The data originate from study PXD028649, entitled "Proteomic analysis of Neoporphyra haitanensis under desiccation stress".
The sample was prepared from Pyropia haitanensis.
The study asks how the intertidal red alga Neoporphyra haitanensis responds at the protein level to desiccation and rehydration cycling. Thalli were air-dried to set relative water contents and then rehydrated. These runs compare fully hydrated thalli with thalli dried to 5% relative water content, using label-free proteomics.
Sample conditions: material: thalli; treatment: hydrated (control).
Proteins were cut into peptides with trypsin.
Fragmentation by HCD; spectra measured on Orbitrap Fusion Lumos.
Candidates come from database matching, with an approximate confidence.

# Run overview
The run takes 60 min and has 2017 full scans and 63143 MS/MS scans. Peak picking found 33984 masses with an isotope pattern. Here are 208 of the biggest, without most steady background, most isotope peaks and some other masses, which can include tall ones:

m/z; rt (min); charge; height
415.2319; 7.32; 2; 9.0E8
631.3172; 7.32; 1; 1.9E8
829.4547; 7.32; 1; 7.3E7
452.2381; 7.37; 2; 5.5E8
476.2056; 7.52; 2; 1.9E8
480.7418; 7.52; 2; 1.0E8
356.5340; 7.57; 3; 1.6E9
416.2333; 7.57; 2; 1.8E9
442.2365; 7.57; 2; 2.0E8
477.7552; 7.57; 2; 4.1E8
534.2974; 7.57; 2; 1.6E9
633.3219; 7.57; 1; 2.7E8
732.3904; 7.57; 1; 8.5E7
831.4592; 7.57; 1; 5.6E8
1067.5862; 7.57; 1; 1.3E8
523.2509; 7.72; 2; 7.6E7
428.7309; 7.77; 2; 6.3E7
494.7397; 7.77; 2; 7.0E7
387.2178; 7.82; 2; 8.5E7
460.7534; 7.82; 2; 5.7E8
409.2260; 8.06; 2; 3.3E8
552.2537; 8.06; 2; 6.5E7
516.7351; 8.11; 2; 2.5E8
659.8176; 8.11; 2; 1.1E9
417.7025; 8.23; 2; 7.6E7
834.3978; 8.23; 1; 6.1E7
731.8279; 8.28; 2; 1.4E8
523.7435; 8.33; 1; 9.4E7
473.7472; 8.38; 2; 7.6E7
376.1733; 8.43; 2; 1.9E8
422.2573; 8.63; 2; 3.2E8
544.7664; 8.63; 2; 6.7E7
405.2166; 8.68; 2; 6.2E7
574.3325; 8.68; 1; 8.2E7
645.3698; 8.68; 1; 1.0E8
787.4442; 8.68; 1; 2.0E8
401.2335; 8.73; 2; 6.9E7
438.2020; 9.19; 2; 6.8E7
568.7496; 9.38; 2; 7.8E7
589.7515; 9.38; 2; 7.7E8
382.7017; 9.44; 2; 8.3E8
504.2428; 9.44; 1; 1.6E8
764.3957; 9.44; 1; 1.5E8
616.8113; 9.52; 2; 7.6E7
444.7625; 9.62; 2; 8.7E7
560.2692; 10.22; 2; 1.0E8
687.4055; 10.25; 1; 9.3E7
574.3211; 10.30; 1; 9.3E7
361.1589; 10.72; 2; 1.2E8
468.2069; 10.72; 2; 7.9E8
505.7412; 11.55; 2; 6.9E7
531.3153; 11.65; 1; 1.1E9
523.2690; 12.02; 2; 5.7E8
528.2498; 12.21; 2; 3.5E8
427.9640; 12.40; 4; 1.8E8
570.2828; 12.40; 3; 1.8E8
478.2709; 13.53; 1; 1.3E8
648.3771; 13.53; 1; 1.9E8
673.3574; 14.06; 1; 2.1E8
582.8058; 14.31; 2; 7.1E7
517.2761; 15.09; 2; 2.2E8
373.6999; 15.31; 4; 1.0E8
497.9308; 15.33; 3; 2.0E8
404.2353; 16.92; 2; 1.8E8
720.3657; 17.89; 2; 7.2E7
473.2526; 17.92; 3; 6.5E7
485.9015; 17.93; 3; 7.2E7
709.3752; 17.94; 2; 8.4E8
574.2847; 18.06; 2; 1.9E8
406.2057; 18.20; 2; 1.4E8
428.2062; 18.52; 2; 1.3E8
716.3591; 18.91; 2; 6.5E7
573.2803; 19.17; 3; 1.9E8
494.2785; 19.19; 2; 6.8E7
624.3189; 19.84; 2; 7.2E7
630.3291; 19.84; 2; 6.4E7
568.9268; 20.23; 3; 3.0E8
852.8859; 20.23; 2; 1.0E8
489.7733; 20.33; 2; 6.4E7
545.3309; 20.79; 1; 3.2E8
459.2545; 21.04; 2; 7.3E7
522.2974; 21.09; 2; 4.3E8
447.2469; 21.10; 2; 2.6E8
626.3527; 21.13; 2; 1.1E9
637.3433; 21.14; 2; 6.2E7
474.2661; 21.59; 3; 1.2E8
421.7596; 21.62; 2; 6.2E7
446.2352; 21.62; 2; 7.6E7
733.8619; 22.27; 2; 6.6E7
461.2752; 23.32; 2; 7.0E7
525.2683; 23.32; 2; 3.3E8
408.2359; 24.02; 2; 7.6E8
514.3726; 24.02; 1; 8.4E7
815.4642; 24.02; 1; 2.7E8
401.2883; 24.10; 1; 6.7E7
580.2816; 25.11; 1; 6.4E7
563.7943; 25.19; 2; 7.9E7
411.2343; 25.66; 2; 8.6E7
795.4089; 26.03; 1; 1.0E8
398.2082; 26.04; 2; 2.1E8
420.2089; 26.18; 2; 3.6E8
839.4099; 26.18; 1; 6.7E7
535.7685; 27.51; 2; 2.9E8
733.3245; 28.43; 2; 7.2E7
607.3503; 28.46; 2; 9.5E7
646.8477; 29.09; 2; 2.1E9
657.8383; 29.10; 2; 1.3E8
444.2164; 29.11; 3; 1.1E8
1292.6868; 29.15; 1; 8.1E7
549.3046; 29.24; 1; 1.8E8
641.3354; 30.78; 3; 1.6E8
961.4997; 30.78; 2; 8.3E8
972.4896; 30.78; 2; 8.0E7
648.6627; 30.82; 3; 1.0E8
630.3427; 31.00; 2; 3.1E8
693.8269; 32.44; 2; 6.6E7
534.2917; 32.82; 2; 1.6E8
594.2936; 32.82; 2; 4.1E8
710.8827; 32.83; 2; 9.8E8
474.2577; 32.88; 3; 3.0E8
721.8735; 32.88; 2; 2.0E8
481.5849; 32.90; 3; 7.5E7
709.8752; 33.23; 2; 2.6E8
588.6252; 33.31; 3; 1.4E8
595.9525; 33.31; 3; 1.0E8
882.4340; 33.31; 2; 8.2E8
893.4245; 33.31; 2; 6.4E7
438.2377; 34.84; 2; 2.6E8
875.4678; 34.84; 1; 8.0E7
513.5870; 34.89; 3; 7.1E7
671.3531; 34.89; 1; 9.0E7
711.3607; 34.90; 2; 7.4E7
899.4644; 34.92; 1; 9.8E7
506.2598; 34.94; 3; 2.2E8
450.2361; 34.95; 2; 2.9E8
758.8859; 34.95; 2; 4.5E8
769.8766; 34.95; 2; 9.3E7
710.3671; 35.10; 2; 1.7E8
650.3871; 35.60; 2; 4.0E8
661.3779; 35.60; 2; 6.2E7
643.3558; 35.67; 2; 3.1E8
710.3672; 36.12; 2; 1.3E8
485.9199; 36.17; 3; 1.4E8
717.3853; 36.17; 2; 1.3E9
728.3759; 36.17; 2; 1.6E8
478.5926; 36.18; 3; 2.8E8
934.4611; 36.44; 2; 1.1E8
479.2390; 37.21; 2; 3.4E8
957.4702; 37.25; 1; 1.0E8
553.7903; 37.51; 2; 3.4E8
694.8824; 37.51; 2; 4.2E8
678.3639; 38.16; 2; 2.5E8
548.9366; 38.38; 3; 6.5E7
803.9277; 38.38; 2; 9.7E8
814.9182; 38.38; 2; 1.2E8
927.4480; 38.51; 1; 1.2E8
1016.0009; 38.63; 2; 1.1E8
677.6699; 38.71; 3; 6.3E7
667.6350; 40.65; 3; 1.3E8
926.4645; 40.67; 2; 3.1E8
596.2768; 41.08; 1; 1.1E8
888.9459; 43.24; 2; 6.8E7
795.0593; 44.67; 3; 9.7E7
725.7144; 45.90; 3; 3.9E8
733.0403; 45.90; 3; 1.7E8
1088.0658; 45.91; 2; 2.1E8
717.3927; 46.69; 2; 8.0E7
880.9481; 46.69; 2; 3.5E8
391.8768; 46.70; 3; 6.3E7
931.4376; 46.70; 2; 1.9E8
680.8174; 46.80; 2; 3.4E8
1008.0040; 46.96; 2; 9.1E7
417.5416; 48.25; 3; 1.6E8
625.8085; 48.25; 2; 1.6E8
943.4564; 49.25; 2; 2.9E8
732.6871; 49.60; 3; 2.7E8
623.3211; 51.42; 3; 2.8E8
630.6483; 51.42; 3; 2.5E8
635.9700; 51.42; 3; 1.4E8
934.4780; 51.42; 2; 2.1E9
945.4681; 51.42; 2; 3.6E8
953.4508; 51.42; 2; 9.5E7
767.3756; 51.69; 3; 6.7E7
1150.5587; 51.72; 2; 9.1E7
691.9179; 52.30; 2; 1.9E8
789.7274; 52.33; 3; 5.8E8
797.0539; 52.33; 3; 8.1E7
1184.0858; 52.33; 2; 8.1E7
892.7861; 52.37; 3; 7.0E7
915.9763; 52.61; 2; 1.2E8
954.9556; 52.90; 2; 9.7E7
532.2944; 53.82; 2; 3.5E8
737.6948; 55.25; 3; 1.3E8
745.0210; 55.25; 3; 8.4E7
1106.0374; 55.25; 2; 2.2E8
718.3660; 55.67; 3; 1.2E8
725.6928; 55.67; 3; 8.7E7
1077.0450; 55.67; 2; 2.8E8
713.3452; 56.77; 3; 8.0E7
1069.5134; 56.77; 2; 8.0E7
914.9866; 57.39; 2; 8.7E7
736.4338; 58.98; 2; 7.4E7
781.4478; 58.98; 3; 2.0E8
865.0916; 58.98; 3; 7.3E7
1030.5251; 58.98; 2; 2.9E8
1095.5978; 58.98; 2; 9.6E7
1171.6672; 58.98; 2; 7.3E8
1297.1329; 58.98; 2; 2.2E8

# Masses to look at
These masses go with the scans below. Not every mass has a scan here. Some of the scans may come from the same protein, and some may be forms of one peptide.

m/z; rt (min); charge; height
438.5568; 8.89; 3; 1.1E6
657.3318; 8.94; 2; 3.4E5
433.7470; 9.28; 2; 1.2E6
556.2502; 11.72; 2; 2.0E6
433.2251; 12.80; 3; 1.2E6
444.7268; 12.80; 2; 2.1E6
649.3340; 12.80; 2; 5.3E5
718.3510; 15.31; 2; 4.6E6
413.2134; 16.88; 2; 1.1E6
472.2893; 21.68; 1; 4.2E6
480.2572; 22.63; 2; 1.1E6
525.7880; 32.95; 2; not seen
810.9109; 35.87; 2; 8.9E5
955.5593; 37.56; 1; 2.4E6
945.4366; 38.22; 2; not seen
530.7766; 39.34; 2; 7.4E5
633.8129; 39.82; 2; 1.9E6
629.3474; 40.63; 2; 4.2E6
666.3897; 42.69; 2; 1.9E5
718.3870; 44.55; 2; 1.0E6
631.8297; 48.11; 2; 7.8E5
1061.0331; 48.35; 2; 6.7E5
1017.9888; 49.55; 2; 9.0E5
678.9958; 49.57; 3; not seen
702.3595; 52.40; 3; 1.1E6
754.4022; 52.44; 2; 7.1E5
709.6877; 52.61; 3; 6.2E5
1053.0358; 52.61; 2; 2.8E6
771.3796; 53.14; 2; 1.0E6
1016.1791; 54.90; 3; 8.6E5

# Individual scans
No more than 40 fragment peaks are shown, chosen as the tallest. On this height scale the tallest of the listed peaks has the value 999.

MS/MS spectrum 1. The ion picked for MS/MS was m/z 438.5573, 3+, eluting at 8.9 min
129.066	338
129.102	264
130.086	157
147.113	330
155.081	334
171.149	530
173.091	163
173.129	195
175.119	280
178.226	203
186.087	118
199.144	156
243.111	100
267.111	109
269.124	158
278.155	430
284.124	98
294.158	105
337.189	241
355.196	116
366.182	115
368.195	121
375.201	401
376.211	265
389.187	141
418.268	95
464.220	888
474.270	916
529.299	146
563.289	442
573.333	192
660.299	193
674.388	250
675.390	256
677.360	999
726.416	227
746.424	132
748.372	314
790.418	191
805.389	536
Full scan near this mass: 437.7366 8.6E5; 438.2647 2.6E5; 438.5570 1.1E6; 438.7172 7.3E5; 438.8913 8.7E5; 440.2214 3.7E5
ID: TGVHEPM(ox)QTGLK
Conf.: 90%
Fragment annotation:
mz,ion
147.113,y1
129.102,y1-H2O
726.416,y7-CH4SO
790.418,y7
130.086,y1-NH3
529.299,y5-NH3
418.268,y4

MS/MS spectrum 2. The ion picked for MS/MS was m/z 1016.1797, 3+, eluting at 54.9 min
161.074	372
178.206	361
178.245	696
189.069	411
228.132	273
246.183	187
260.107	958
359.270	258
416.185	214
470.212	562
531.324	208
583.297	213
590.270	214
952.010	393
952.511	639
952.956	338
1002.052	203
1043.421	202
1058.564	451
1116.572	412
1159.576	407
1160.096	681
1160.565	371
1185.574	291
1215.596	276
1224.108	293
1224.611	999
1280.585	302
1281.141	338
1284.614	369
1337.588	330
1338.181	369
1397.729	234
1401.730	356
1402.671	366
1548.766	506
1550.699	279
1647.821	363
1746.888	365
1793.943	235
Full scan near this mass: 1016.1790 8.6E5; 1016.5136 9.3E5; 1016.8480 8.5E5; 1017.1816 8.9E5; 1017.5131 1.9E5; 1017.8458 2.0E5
ID: GMALNLESDNVGVVVFGNDRDIAEGDLVK
Conf.: 90%
Fragment annotation:
mz,ion
260.107,b3
952.511,y18^2 M+1
470.212,b5-NH3
1548.766,y14
1058.564,y20^2
189.069,b2
1159.576,y22^2
952.010,y18^2
161.074,a2
1746.888,y16
1647.821,y15
1224.108,y23^2
1185.574,b23-NH3^2
1215.596,y23-NH3^2
359.270,y3
583.297,b6-NH3
246.183,y2

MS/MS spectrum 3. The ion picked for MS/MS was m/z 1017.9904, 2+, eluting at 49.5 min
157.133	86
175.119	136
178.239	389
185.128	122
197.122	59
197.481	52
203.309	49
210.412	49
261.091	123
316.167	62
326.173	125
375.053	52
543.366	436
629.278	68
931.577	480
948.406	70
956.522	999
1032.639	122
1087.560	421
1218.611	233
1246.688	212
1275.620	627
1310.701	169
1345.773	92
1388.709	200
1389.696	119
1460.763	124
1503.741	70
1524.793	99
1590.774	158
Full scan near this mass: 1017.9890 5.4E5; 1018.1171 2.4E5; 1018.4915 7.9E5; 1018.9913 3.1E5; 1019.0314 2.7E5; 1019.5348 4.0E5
ID: ALMESDLGMMPNSDGVVIR
Conf.: 99%
Fragment annotation:
mz,ion
956.522,y9
1275.620,y12
543.366,y5
1087.560,y10
1218.611,y11
1388.709,y13
1590.774,y15
175.119,y1
261.091,ME internal
185.128,b2
157.133,a2
948.406,b9
1503.741,y14
316.167,b3

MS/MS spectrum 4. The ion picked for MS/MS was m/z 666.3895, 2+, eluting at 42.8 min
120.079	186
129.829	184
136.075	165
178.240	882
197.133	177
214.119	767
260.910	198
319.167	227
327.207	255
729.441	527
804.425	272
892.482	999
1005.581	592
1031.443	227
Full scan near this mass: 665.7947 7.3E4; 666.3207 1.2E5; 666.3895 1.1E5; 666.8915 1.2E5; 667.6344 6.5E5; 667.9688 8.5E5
ID: VNILYTAPTALR
Conf.: 90%
Fragment annotation:
mz,ion
892.482,y8
214.119,b2
1005.581,y9
327.207,b3
136.075,immonium Y

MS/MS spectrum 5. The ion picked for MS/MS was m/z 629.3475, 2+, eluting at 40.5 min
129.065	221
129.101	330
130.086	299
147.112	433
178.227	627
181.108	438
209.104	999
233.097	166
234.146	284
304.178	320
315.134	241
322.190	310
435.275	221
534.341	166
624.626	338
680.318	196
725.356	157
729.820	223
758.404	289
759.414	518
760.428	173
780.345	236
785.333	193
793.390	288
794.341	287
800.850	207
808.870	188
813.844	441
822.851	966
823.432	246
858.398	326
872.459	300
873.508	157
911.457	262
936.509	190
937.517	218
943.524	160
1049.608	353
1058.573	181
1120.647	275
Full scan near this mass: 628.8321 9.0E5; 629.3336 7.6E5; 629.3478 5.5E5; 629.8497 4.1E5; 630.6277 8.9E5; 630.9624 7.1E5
ID: HALIVFDDLSK
Conf.: 99%
Fragment annotation:
mz,ion
209.104,b2
181.108,a2
147.112,y1
1049.608,y9
129.101,y1-H2O
304.178,b3-H2O
322.190,b3
130.086,y1-NH3
234.146,y2
1120.647,y10
911.457,b8
823.432,y7
435.275,b4
937.517,y8 M+1
936.509,y8
534.341,b5

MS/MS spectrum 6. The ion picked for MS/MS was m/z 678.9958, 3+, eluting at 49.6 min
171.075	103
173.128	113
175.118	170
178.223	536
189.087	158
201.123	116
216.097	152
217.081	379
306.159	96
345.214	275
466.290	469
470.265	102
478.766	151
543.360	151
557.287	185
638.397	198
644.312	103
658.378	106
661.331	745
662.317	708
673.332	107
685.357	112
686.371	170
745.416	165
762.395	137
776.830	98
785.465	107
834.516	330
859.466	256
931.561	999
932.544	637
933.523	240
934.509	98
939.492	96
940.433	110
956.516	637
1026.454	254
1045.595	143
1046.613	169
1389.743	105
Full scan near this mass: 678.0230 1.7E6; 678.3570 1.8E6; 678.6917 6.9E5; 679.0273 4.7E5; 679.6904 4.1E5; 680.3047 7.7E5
Same neutral mass as scan 3, in a different charge state and at about the same time. Recurring here: that scan's y1, y5 and y9.
ID: ALMESDLGMMPNSDGVVIR
Conf.: 90%
Fragment annotation:
mz,ion
956.516,y9
859.466,y8
175.118,y1
745.416,y7
543.360,y5
478.766,y9^2
658.378,y6
939.492,y9-NH3

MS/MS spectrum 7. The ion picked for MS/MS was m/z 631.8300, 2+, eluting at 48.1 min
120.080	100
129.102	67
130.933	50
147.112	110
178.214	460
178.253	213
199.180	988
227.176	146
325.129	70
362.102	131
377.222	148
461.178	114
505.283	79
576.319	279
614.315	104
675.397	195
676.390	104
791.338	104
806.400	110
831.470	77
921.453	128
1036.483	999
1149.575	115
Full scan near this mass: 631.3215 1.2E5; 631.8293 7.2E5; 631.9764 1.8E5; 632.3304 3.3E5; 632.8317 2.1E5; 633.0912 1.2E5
ID: LIDDMVAQMVK
Conf.: 99%
Fragment annotation:
mz,ion
1036.483,y9
199.180,a2
576.319,y5
675.397,y6
377.222,y3
227.176,b2
362.102,DDM internal
921.453,y8
1149.575,y10
147.112,y1
505.283,y4
129.102,y1-H2O

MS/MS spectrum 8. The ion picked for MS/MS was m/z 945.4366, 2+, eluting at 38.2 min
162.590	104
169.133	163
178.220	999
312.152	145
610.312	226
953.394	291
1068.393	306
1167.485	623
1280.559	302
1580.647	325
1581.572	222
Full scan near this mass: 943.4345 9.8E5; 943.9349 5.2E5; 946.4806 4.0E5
ID: IPVDGQIVDMNGDEMTR
Conf.: 90%
Fragment annotation:
mz,ion
1167.485,y10
1580.647,y14
1068.393,y9
1280.559,y11
953.394,y8
610.312,b6
312.152,PVD internal

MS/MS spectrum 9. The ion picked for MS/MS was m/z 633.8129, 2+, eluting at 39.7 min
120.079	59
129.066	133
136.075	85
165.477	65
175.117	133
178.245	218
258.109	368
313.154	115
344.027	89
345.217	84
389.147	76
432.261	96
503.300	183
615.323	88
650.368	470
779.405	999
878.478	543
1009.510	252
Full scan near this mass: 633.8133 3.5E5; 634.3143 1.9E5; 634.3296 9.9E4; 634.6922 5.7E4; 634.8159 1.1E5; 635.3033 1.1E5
ID: AGEMVEFASGLR
Conf.: 99%
Fragment annotation:
mz,ion
779.405,y7
878.478,y8
650.368,y6
258.109,b3
1009.510,y9
503.300,y5
175.117,y1
129.066,b2
432.261,y4
389.147,b4
120.079,immonium F

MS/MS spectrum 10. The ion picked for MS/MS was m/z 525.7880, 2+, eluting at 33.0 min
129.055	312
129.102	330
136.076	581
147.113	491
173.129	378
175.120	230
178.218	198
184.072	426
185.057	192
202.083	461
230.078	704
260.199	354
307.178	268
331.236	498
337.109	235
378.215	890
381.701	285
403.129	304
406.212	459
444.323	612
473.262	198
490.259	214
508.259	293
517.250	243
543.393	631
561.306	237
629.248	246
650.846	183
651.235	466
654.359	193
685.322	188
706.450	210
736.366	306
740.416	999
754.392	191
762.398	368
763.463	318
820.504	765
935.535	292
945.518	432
ID: NDGGYVLALK as its M+1 isotope
Conf.: 99%
Fragment annotation:
mz,ion
820.504,y8
230.078,b2
543.393,y5
444.323,y4
136.076,immonium Y
331.236,y3
147.113,y1
202.083,a2
260.199,y2
129.102,y1-H2O
763.463,y7
935.535,y9
706.450,y6

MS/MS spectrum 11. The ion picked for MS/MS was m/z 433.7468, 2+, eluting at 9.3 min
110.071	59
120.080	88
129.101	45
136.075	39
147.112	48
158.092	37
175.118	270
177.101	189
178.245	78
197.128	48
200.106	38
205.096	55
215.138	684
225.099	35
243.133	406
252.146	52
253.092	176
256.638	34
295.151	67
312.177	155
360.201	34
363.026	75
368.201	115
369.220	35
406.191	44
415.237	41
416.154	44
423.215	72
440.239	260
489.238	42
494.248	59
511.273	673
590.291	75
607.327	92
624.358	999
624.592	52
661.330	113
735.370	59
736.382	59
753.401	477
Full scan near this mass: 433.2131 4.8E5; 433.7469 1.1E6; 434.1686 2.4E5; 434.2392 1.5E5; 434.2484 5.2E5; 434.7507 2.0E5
ID: LELAQHR
Conf.: 99%
Fragment annotation:
mz,ion
624.358,y5
215.138,a2
511.273,y4
753.401,y6
243.133,b2
175.118,y1
440.239,y3
312.177,y2
368.201,y6-H2O^2
607.327,y5-NH3
423.215,y3-NH3
295.151,y2-NH3
110.071,immonium H
494.248,y4-NH3
736.382,y6-NH3
158.092,y1-NH3

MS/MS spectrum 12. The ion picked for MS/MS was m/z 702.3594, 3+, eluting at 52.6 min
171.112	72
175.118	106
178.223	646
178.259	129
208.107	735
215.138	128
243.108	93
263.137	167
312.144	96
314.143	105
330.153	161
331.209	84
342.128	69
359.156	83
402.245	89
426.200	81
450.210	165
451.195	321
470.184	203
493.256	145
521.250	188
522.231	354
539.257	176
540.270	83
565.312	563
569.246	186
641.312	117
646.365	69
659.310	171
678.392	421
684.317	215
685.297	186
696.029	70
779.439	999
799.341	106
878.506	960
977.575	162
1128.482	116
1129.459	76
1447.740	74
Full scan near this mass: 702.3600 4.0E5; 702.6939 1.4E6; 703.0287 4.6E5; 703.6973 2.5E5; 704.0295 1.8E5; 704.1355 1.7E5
ID: ELSPMTPEDQVVTLYAGVR
Conf.: 99%
Fragment annotation:
mz,ion
779.439,y7
878.506,y8
565.312,y5
678.392,y6
470.184,PEDQ internal
659.310,b6
977.575,y9
215.138,a2
1128.482,b10
175.118,y1
402.245,y4
331.209,y3
342.128,PED internal

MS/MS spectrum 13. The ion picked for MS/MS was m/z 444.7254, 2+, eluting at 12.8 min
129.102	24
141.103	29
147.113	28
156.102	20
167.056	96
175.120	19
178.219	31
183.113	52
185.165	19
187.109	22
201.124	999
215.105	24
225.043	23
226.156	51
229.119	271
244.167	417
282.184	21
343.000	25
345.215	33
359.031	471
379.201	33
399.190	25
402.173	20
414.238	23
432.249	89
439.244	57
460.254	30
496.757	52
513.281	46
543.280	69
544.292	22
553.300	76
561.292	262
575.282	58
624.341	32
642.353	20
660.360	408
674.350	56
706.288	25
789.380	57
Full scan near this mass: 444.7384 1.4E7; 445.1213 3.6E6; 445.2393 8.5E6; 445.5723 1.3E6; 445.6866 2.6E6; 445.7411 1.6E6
ID: VDVDEVGR
Conf.: 90%
Fragment annotation:
mz,ion
575.282,y5
789.380,y7
674.350,y6
460.254,y4
215.105,b2
187.109,a2
175.120,y1
Probably co-isolated: DLVESTPK, charge 2, m/z 444.74; its peaks: y1 147.113, b2 229.119, y2 244.167, y3 345.215, y4 432.249, y5 561.292, y6 660.360

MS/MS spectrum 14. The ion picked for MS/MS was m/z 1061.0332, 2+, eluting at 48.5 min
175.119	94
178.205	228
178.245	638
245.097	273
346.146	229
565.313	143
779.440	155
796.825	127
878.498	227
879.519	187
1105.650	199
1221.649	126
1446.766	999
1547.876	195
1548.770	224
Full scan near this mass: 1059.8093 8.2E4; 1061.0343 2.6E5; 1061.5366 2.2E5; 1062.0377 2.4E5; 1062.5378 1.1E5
Against scan 12, the neutral mass is about 16.00 Da heavier. Shared peaks include that scan's y1, y5, y7 and y8.
ID: ELSPM(ox)TPEDQVVTLYAGVR
Conf.: 90%
Fragment annotation:
mz,ion
1446.766,y13
245.097,PM(ox) internal
346.146,PM(ox)T internal
878.498,y8
1105.650,y10
779.440,y7
565.313,y5
175.119,y1

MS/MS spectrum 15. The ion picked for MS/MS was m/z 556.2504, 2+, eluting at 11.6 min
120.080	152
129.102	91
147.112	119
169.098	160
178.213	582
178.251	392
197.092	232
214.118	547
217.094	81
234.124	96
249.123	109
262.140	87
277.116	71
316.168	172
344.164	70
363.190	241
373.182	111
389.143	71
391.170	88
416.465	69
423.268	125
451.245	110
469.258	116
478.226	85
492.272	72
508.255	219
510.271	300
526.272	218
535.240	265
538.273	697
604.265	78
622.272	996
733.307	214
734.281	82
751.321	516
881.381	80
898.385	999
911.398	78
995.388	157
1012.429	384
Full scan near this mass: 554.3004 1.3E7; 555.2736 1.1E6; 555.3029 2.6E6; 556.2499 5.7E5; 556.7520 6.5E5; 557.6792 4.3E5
ID: VNFESGDTDK
Conf.: 99%
Fragment annotation:
mz,ion
898.385,y8
622.272,y6
214.118,b2
751.321,y7
1012.429,y9
535.240,y5
363.190,y3
197.092,b2-NH3
733.307,y7-H2O
995.388,y9-NH3
120.080,immonium F
147.112,y1
129.102,y1-H2O
262.140,y2
478.226,y4
734.281,y7-NH3
604.265,y6-H2O
344.164,b3-NH3

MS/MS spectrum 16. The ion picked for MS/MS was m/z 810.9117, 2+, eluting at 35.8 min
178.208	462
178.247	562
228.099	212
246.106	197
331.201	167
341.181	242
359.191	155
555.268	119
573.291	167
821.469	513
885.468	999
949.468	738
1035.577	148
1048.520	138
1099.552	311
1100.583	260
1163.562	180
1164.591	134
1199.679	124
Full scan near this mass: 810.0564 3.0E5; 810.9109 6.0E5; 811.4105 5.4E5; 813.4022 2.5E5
ID: TGSIVDVPVGM(ox)GM(ox)LGR
Conf.: 90%
Fragment annotation:
mz,ion
885.468,y9-CH4SO
949.468,y9
1099.552,y11-CH4SO
341.181,b4-H2O
228.099,b3-H2O
246.106,b3
1163.562,y11
573.291,b6
359.191,b4
1048.520,y10
555.268,b6-H2O

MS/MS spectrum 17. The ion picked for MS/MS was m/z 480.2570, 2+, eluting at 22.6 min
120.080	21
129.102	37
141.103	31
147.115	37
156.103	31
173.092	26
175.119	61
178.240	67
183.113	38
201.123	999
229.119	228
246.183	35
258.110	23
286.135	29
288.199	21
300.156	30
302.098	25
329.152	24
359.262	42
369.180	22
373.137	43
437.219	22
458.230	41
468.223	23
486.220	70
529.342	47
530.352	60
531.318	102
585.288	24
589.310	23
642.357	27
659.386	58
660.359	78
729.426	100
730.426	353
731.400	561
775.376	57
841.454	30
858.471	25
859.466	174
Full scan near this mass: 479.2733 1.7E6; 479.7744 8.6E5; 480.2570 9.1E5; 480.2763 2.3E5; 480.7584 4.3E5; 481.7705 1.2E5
ID: DIAEGDLVK
Conf.: 99%
Fragment annotation:
mz,ion
201.123,a2
731.400,y7
229.119,b2
531.318,y5
660.359,y6
486.220,b5
373.137,AEGD internal
359.262,y3
458.230,a5
147.115,y1
129.102,y1-H2O
246.183,y2
300.156,b3
642.357,y6-H2O
302.098,EGD internal
258.110,AEG internal

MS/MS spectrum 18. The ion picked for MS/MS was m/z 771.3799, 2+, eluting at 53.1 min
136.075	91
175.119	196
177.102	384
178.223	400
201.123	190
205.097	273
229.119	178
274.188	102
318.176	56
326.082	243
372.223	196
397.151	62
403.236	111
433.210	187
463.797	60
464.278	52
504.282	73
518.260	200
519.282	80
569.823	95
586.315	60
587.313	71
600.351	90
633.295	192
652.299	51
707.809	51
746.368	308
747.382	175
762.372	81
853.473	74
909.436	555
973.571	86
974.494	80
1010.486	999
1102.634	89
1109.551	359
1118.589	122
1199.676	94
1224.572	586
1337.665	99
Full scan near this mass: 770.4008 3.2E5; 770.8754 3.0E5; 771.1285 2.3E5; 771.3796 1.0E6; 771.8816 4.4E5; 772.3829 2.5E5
ID: GFLDVTYLDDEVR
Conf.: 99%
Fragment annotation:
mz,ion
1010.486,y8
1224.572,y10
909.436,y7
177.102,a2
1109.551,y9
746.368,y6
205.097,b2
518.260,y4
175.119,y1
633.295,y5
201.123,VT internal
433.210,b4
229.119,LD internal
403.236,y3
274.188,y2
1337.665,y11
136.075,immonium Y
762.372,prec-H2O^2
318.176,b3

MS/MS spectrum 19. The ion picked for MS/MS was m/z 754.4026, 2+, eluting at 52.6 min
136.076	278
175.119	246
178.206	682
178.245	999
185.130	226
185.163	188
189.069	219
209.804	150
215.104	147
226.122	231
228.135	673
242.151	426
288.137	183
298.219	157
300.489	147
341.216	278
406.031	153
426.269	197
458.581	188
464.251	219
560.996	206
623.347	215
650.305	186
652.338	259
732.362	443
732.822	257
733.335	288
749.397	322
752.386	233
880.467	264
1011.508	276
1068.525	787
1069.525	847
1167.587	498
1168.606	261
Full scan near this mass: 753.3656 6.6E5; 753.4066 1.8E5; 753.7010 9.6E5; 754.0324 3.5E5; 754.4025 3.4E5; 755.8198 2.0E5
ID: INLVGMQESFLTR
Conf.: 99%
Fragment annotation:
mz,ion
1069.525,y9 M+1
1068.525,y9
228.135,b2
1167.587,y10
341.216,b3
1011.508,y8
880.467,y7
175.119,y1
752.386,y6
623.347,y5
288.137,VGM internal

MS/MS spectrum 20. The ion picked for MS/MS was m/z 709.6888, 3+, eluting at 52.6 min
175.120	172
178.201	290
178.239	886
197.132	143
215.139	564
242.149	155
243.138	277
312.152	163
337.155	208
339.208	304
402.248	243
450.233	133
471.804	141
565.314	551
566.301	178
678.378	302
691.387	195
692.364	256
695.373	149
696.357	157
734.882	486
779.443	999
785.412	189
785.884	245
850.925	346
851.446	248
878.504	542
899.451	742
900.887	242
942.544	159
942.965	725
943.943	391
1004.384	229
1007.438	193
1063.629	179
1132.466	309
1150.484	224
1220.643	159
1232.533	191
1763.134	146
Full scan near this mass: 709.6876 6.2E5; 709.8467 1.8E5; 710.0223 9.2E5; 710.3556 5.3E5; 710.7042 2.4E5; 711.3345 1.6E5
Compared with scan 12, this peptide measures about 21.99 Da heavier. The peaks in common include that scan's y1, y4, y5, y7 and y8. Moved by the same mass: scan 12's b10 to 1150.484.
ID: ELSPMTPEDQVVTLYAGVR, carrying a sodium ion in place of a proton (+21.982 Da) at an undetermined site
Conf.: 90%
Fragment annotation:
mz,ion
779.443,y7
899.451,y16^2
942.965,y17^2
215.139,a2
565.314,y5
878.504,y8
734.882,y13^2
850.925,y15^2
1132.466,b10-H2O
243.138,b2
402.248,y4
1150.484,b10
1232.533,b11-NH3
785.412,y14^2
175.120,y1
312.152,b3-H2O

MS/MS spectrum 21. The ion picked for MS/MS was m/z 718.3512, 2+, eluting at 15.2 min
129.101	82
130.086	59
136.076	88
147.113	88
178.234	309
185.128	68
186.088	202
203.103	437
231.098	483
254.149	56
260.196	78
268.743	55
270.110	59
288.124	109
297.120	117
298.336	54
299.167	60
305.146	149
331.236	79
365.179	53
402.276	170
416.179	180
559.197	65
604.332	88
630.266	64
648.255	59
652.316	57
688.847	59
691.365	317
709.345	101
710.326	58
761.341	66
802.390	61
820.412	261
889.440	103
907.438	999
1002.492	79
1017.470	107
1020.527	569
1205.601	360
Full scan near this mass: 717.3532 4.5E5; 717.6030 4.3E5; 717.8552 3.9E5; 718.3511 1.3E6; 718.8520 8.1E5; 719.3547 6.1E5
ID: TEGQLSESSDAALK
Conf.: 99%
Fragment annotation:
mz,ion
907.438,y9
1020.527,y10
231.098,b2
203.103,a2
1205.601,y12
691.365,y7
820.412,y8
186.088,GQ internal
416.179,b4
402.276,y4
288.124,b3
889.440,y9-H2O
709.345,prec-H2O^2
604.332,y6
147.113,y1
129.101,y1-H2O
331.236,y3
260.196,y2
185.128,AL internal
802.390,y8-H2O
270.110,b3-H2O
130.086,y1-NH3

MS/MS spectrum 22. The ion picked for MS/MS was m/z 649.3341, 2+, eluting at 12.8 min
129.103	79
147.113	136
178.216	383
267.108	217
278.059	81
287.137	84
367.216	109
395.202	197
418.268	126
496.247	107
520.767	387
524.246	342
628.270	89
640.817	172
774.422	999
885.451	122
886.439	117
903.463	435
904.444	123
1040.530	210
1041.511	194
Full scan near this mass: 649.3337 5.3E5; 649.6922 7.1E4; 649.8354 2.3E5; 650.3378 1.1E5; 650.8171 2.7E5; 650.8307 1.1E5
Against scan 1, this peptide measures about 16.00 Da lighter. Shared peaks include scan 1's y1 and y4. Shifted by that mass: that scan's y7 to 774.422.
ID: TGVHEPMQTGLK
Conf.: 90%
Fragment annotation:
mz,ion
774.422,y7
903.463,y8
520.767,y9^2
524.246,b5
267.108,HE internal
1040.530,y9
395.202,b4
640.817,prec-NH3^2
147.113,y1
418.268,y4
885.451,y8-H2O
886.439,y8-NH3
287.137,QTG internal
129.103,y1-H2O

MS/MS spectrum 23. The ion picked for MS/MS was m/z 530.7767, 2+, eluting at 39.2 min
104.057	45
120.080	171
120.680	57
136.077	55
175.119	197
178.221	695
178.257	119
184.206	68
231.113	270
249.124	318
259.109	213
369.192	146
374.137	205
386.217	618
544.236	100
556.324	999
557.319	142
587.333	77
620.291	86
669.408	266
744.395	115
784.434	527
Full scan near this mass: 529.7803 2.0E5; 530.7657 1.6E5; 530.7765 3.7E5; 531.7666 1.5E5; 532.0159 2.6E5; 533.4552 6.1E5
ID: EFDLGLPNR
Conf.: 99%
Fragment annotation:
mz,ion
556.324,y5
386.217,y3
784.434,y7
249.124,a2
669.408,y6
259.109,b2-H2O
374.137,b3-H2O
175.119,y1
120.080,immonium F
369.192,y3-NH3

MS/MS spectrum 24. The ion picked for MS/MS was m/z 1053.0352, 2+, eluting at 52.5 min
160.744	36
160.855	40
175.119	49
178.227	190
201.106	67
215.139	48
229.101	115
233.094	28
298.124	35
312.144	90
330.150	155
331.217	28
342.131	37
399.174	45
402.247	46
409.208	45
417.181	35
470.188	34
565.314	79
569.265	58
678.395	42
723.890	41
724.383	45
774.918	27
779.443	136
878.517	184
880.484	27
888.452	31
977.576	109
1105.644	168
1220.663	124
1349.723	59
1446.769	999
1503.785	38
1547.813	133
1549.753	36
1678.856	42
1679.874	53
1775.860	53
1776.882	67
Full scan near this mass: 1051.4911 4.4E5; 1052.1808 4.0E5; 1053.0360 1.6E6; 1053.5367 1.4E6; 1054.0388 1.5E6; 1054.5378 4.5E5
Same neutral mass as scan 12, in a different charge state and at about the same time. The peaks in common include that scan's y1, y4, y5, y6, y7, y8 and y9.
ID: ELSPMTPEDQVVTLYAGVR
Conf.: 99%
Fragment annotation:
mz,ion
1446.769,y13
878.517,y8
1105.644,y10
330.150,PMT internal
779.443,y7
1547.813,y14
1220.663,y11
229.101,PM internal
977.576,y9
565.314,y5
201.106,PM-CO internal
1349.723,y12
1679.874,y15 M+1
175.119,y1
215.139,a2
402.247,y4
409.208,b4-H2O
678.395,y6
1678.856,y15
723.890,y13^2
342.131,PED internal
417.181,SPMT internal
470.188,PEDQ internal
888.452,y16^2

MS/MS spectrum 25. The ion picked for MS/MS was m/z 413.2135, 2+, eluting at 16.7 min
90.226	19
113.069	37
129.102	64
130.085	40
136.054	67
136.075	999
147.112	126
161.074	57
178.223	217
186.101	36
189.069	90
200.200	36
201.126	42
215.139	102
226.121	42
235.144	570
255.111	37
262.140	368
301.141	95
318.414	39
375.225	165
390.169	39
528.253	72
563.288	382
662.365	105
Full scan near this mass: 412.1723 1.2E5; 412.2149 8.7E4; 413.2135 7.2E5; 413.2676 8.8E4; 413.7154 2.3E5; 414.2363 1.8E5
ID: YVGMIDK
Conf.: 99%
Fragment annotation:
mz,ion
136.075,immonium Y
235.144,a2
563.288,y5
262.140,y2
375.225,y3
147.112,y1
662.365,y6
189.069,GM internal
129.102,y1-H2O
161.074,GM-CO internal
130.085,y1-NH3

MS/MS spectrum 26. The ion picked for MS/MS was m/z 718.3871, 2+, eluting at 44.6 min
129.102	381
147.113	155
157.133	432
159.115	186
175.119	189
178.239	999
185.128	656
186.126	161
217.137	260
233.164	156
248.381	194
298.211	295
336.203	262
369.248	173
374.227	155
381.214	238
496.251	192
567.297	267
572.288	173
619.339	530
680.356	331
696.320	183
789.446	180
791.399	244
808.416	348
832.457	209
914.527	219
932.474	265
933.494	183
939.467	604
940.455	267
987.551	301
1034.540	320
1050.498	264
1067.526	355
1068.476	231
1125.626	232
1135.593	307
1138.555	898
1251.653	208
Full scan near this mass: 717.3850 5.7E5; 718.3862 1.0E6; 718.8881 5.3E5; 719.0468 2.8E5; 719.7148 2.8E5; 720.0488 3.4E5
ID: LAIAQMQLADYAK
Conf.: 99%
Fragment annotation:
mz,ion
1138.555,y10
185.128,b2
939.467,y8
157.133,a2
129.102,y1-H2O
1067.526,y9
808.416,y7
680.356,y6
298.211,b3
1050.498,y9-NH3
791.399,y7-NH3
381.214,y3
1251.653,y11
369.248,b4
147.113,y1

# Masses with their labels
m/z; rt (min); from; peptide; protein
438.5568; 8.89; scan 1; TGVHEPM(ox)QTGLK; Uncharacterized protein (A0ACC3CDJ7)
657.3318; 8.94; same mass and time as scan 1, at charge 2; TGVHEPM(ox)QTGLK; Uncharacterized protein (A0ACC3CDJ7)
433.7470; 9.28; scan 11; LELAQHR; Uncharacterized protein (A0ACC3CDJ7)
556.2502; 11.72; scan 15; VNFESGDTDK; Uncharacterized protein (A0ACC3CDJ7)
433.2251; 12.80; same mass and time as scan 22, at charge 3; TGVHEPMQTGLK; Uncharacterized protein (A0ACC3CDJ7)
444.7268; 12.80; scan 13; VDVDEVGR; Uncharacterized protein (A0ACC3CDJ7)
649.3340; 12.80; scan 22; TGVHEPMQTGLK; Uncharacterized protein (A0ACC3CDJ7)
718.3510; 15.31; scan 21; TEGQLSESSDAALK; Uncharacterized protein (A0ACC3CDJ7)
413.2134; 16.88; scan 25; YVGMIDK; Uncharacterized protein (A0ACC3CAV0)
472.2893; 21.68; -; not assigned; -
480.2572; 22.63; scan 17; DIAEGDLVK; Uncharacterized protein (A0ACC3CDJ7)
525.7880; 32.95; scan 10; NDGGYVLALK as its M+1 isotope; Uncharacterized protein (A0ACC3CBW6)
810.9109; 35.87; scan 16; TGSIVDVPVGM(ox)GM(ox)LGR; Uncharacterized protein (A0ACC3CDJ7)
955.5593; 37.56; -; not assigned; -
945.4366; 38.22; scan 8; IPVDGQIVDMNGDEMTR; Uncharacterized protein (A0ACC3CBW6)
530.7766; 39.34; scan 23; EFDLGLPNR; Uncharacterized protein (A0ACC3CBW6)
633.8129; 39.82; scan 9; AGEMVEFASGLR; Uncharacterized protein (A0ACC3CDJ7)
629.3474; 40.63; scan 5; HALIVFDDLSK; Uncharacterized protein (A0ACC3CDJ7)
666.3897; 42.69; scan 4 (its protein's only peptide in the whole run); VNILYTAPTALR; Uncharacterized protein (A0ACC3BYB7) (rests on one peptide)
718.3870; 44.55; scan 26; LAIAQMQLADYAK; Uncharacterized protein (A0ACC3C9P7)
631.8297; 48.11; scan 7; LIDDMVAQMVK; Uncharacterized protein (A0ACC3CBW6)
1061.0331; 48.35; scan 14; ELSPM(ox)TPEDQVVTLYAGVR; Uncharacterized protein (A0ACC3CDJ7)
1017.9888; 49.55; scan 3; ALMESDLGMMPNSDGVVIR; Uncharacterized protein (A0ACC3CAV0)
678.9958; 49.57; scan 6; ALMESDLGMMPNSDGVVIR; Uncharacterized protein (A0ACC3CAV0)
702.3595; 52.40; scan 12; ELSPMTPEDQVVTLYAGVR; Uncharacterized protein (A0ACC3CDJ7)
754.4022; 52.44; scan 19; INLVGMQESFLTR; ycf16
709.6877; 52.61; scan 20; ELSPMTPEDQVVTLYAGVR with a sodium ion in place of a proton (+21.982 Da) (unlocalised); Uncharacterized protein (A0ACC3CDJ7)
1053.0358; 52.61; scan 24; ELSPMTPEDQVVTLYAGVR; Uncharacterized protein (A0ACC3CDJ7)
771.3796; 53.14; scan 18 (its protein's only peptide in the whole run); GFLDVTYLDDEVR; Uncharacterized protein (A0ACC3BNJ4) (rests on one peptide)
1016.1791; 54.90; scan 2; GMALNLESDNVGVVVFGNDRDIAEGDLVK; Uncharacterized protein (A0ACC3CDJ7)

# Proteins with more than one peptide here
- Scans 1, 2, 5, 9, 11, 12, 13, 14, 15, 16, 17, 20, 21, 22 and 24: 11 peptides of Uncharacterized protein (I4F81_010842, A0ACC3CDJ7, Pyropia yezoensis). These scans cover residues 64-71, 90-130, 132-147, 181-192, 229-238, 304-314, 433-439, 473-491 and 526-539 of its 553 residues.
- Scans 3, 6 and 25: 2 peptides of Uncharacterized protein (I4F81_009579, A0ACC3CAV0, Pyropia yezoensis). These scans cover residues 149-167 and 235-241 of its 253 residues.
- Scans 7, 8, 10 and 23: 4 peptides of Uncharacterized protein (I4F81_010187, A0ACC3CBW6, Pyropia yezoensis). These scans cover residues 76-92, 115-123 and 319-339 of its 413 residues.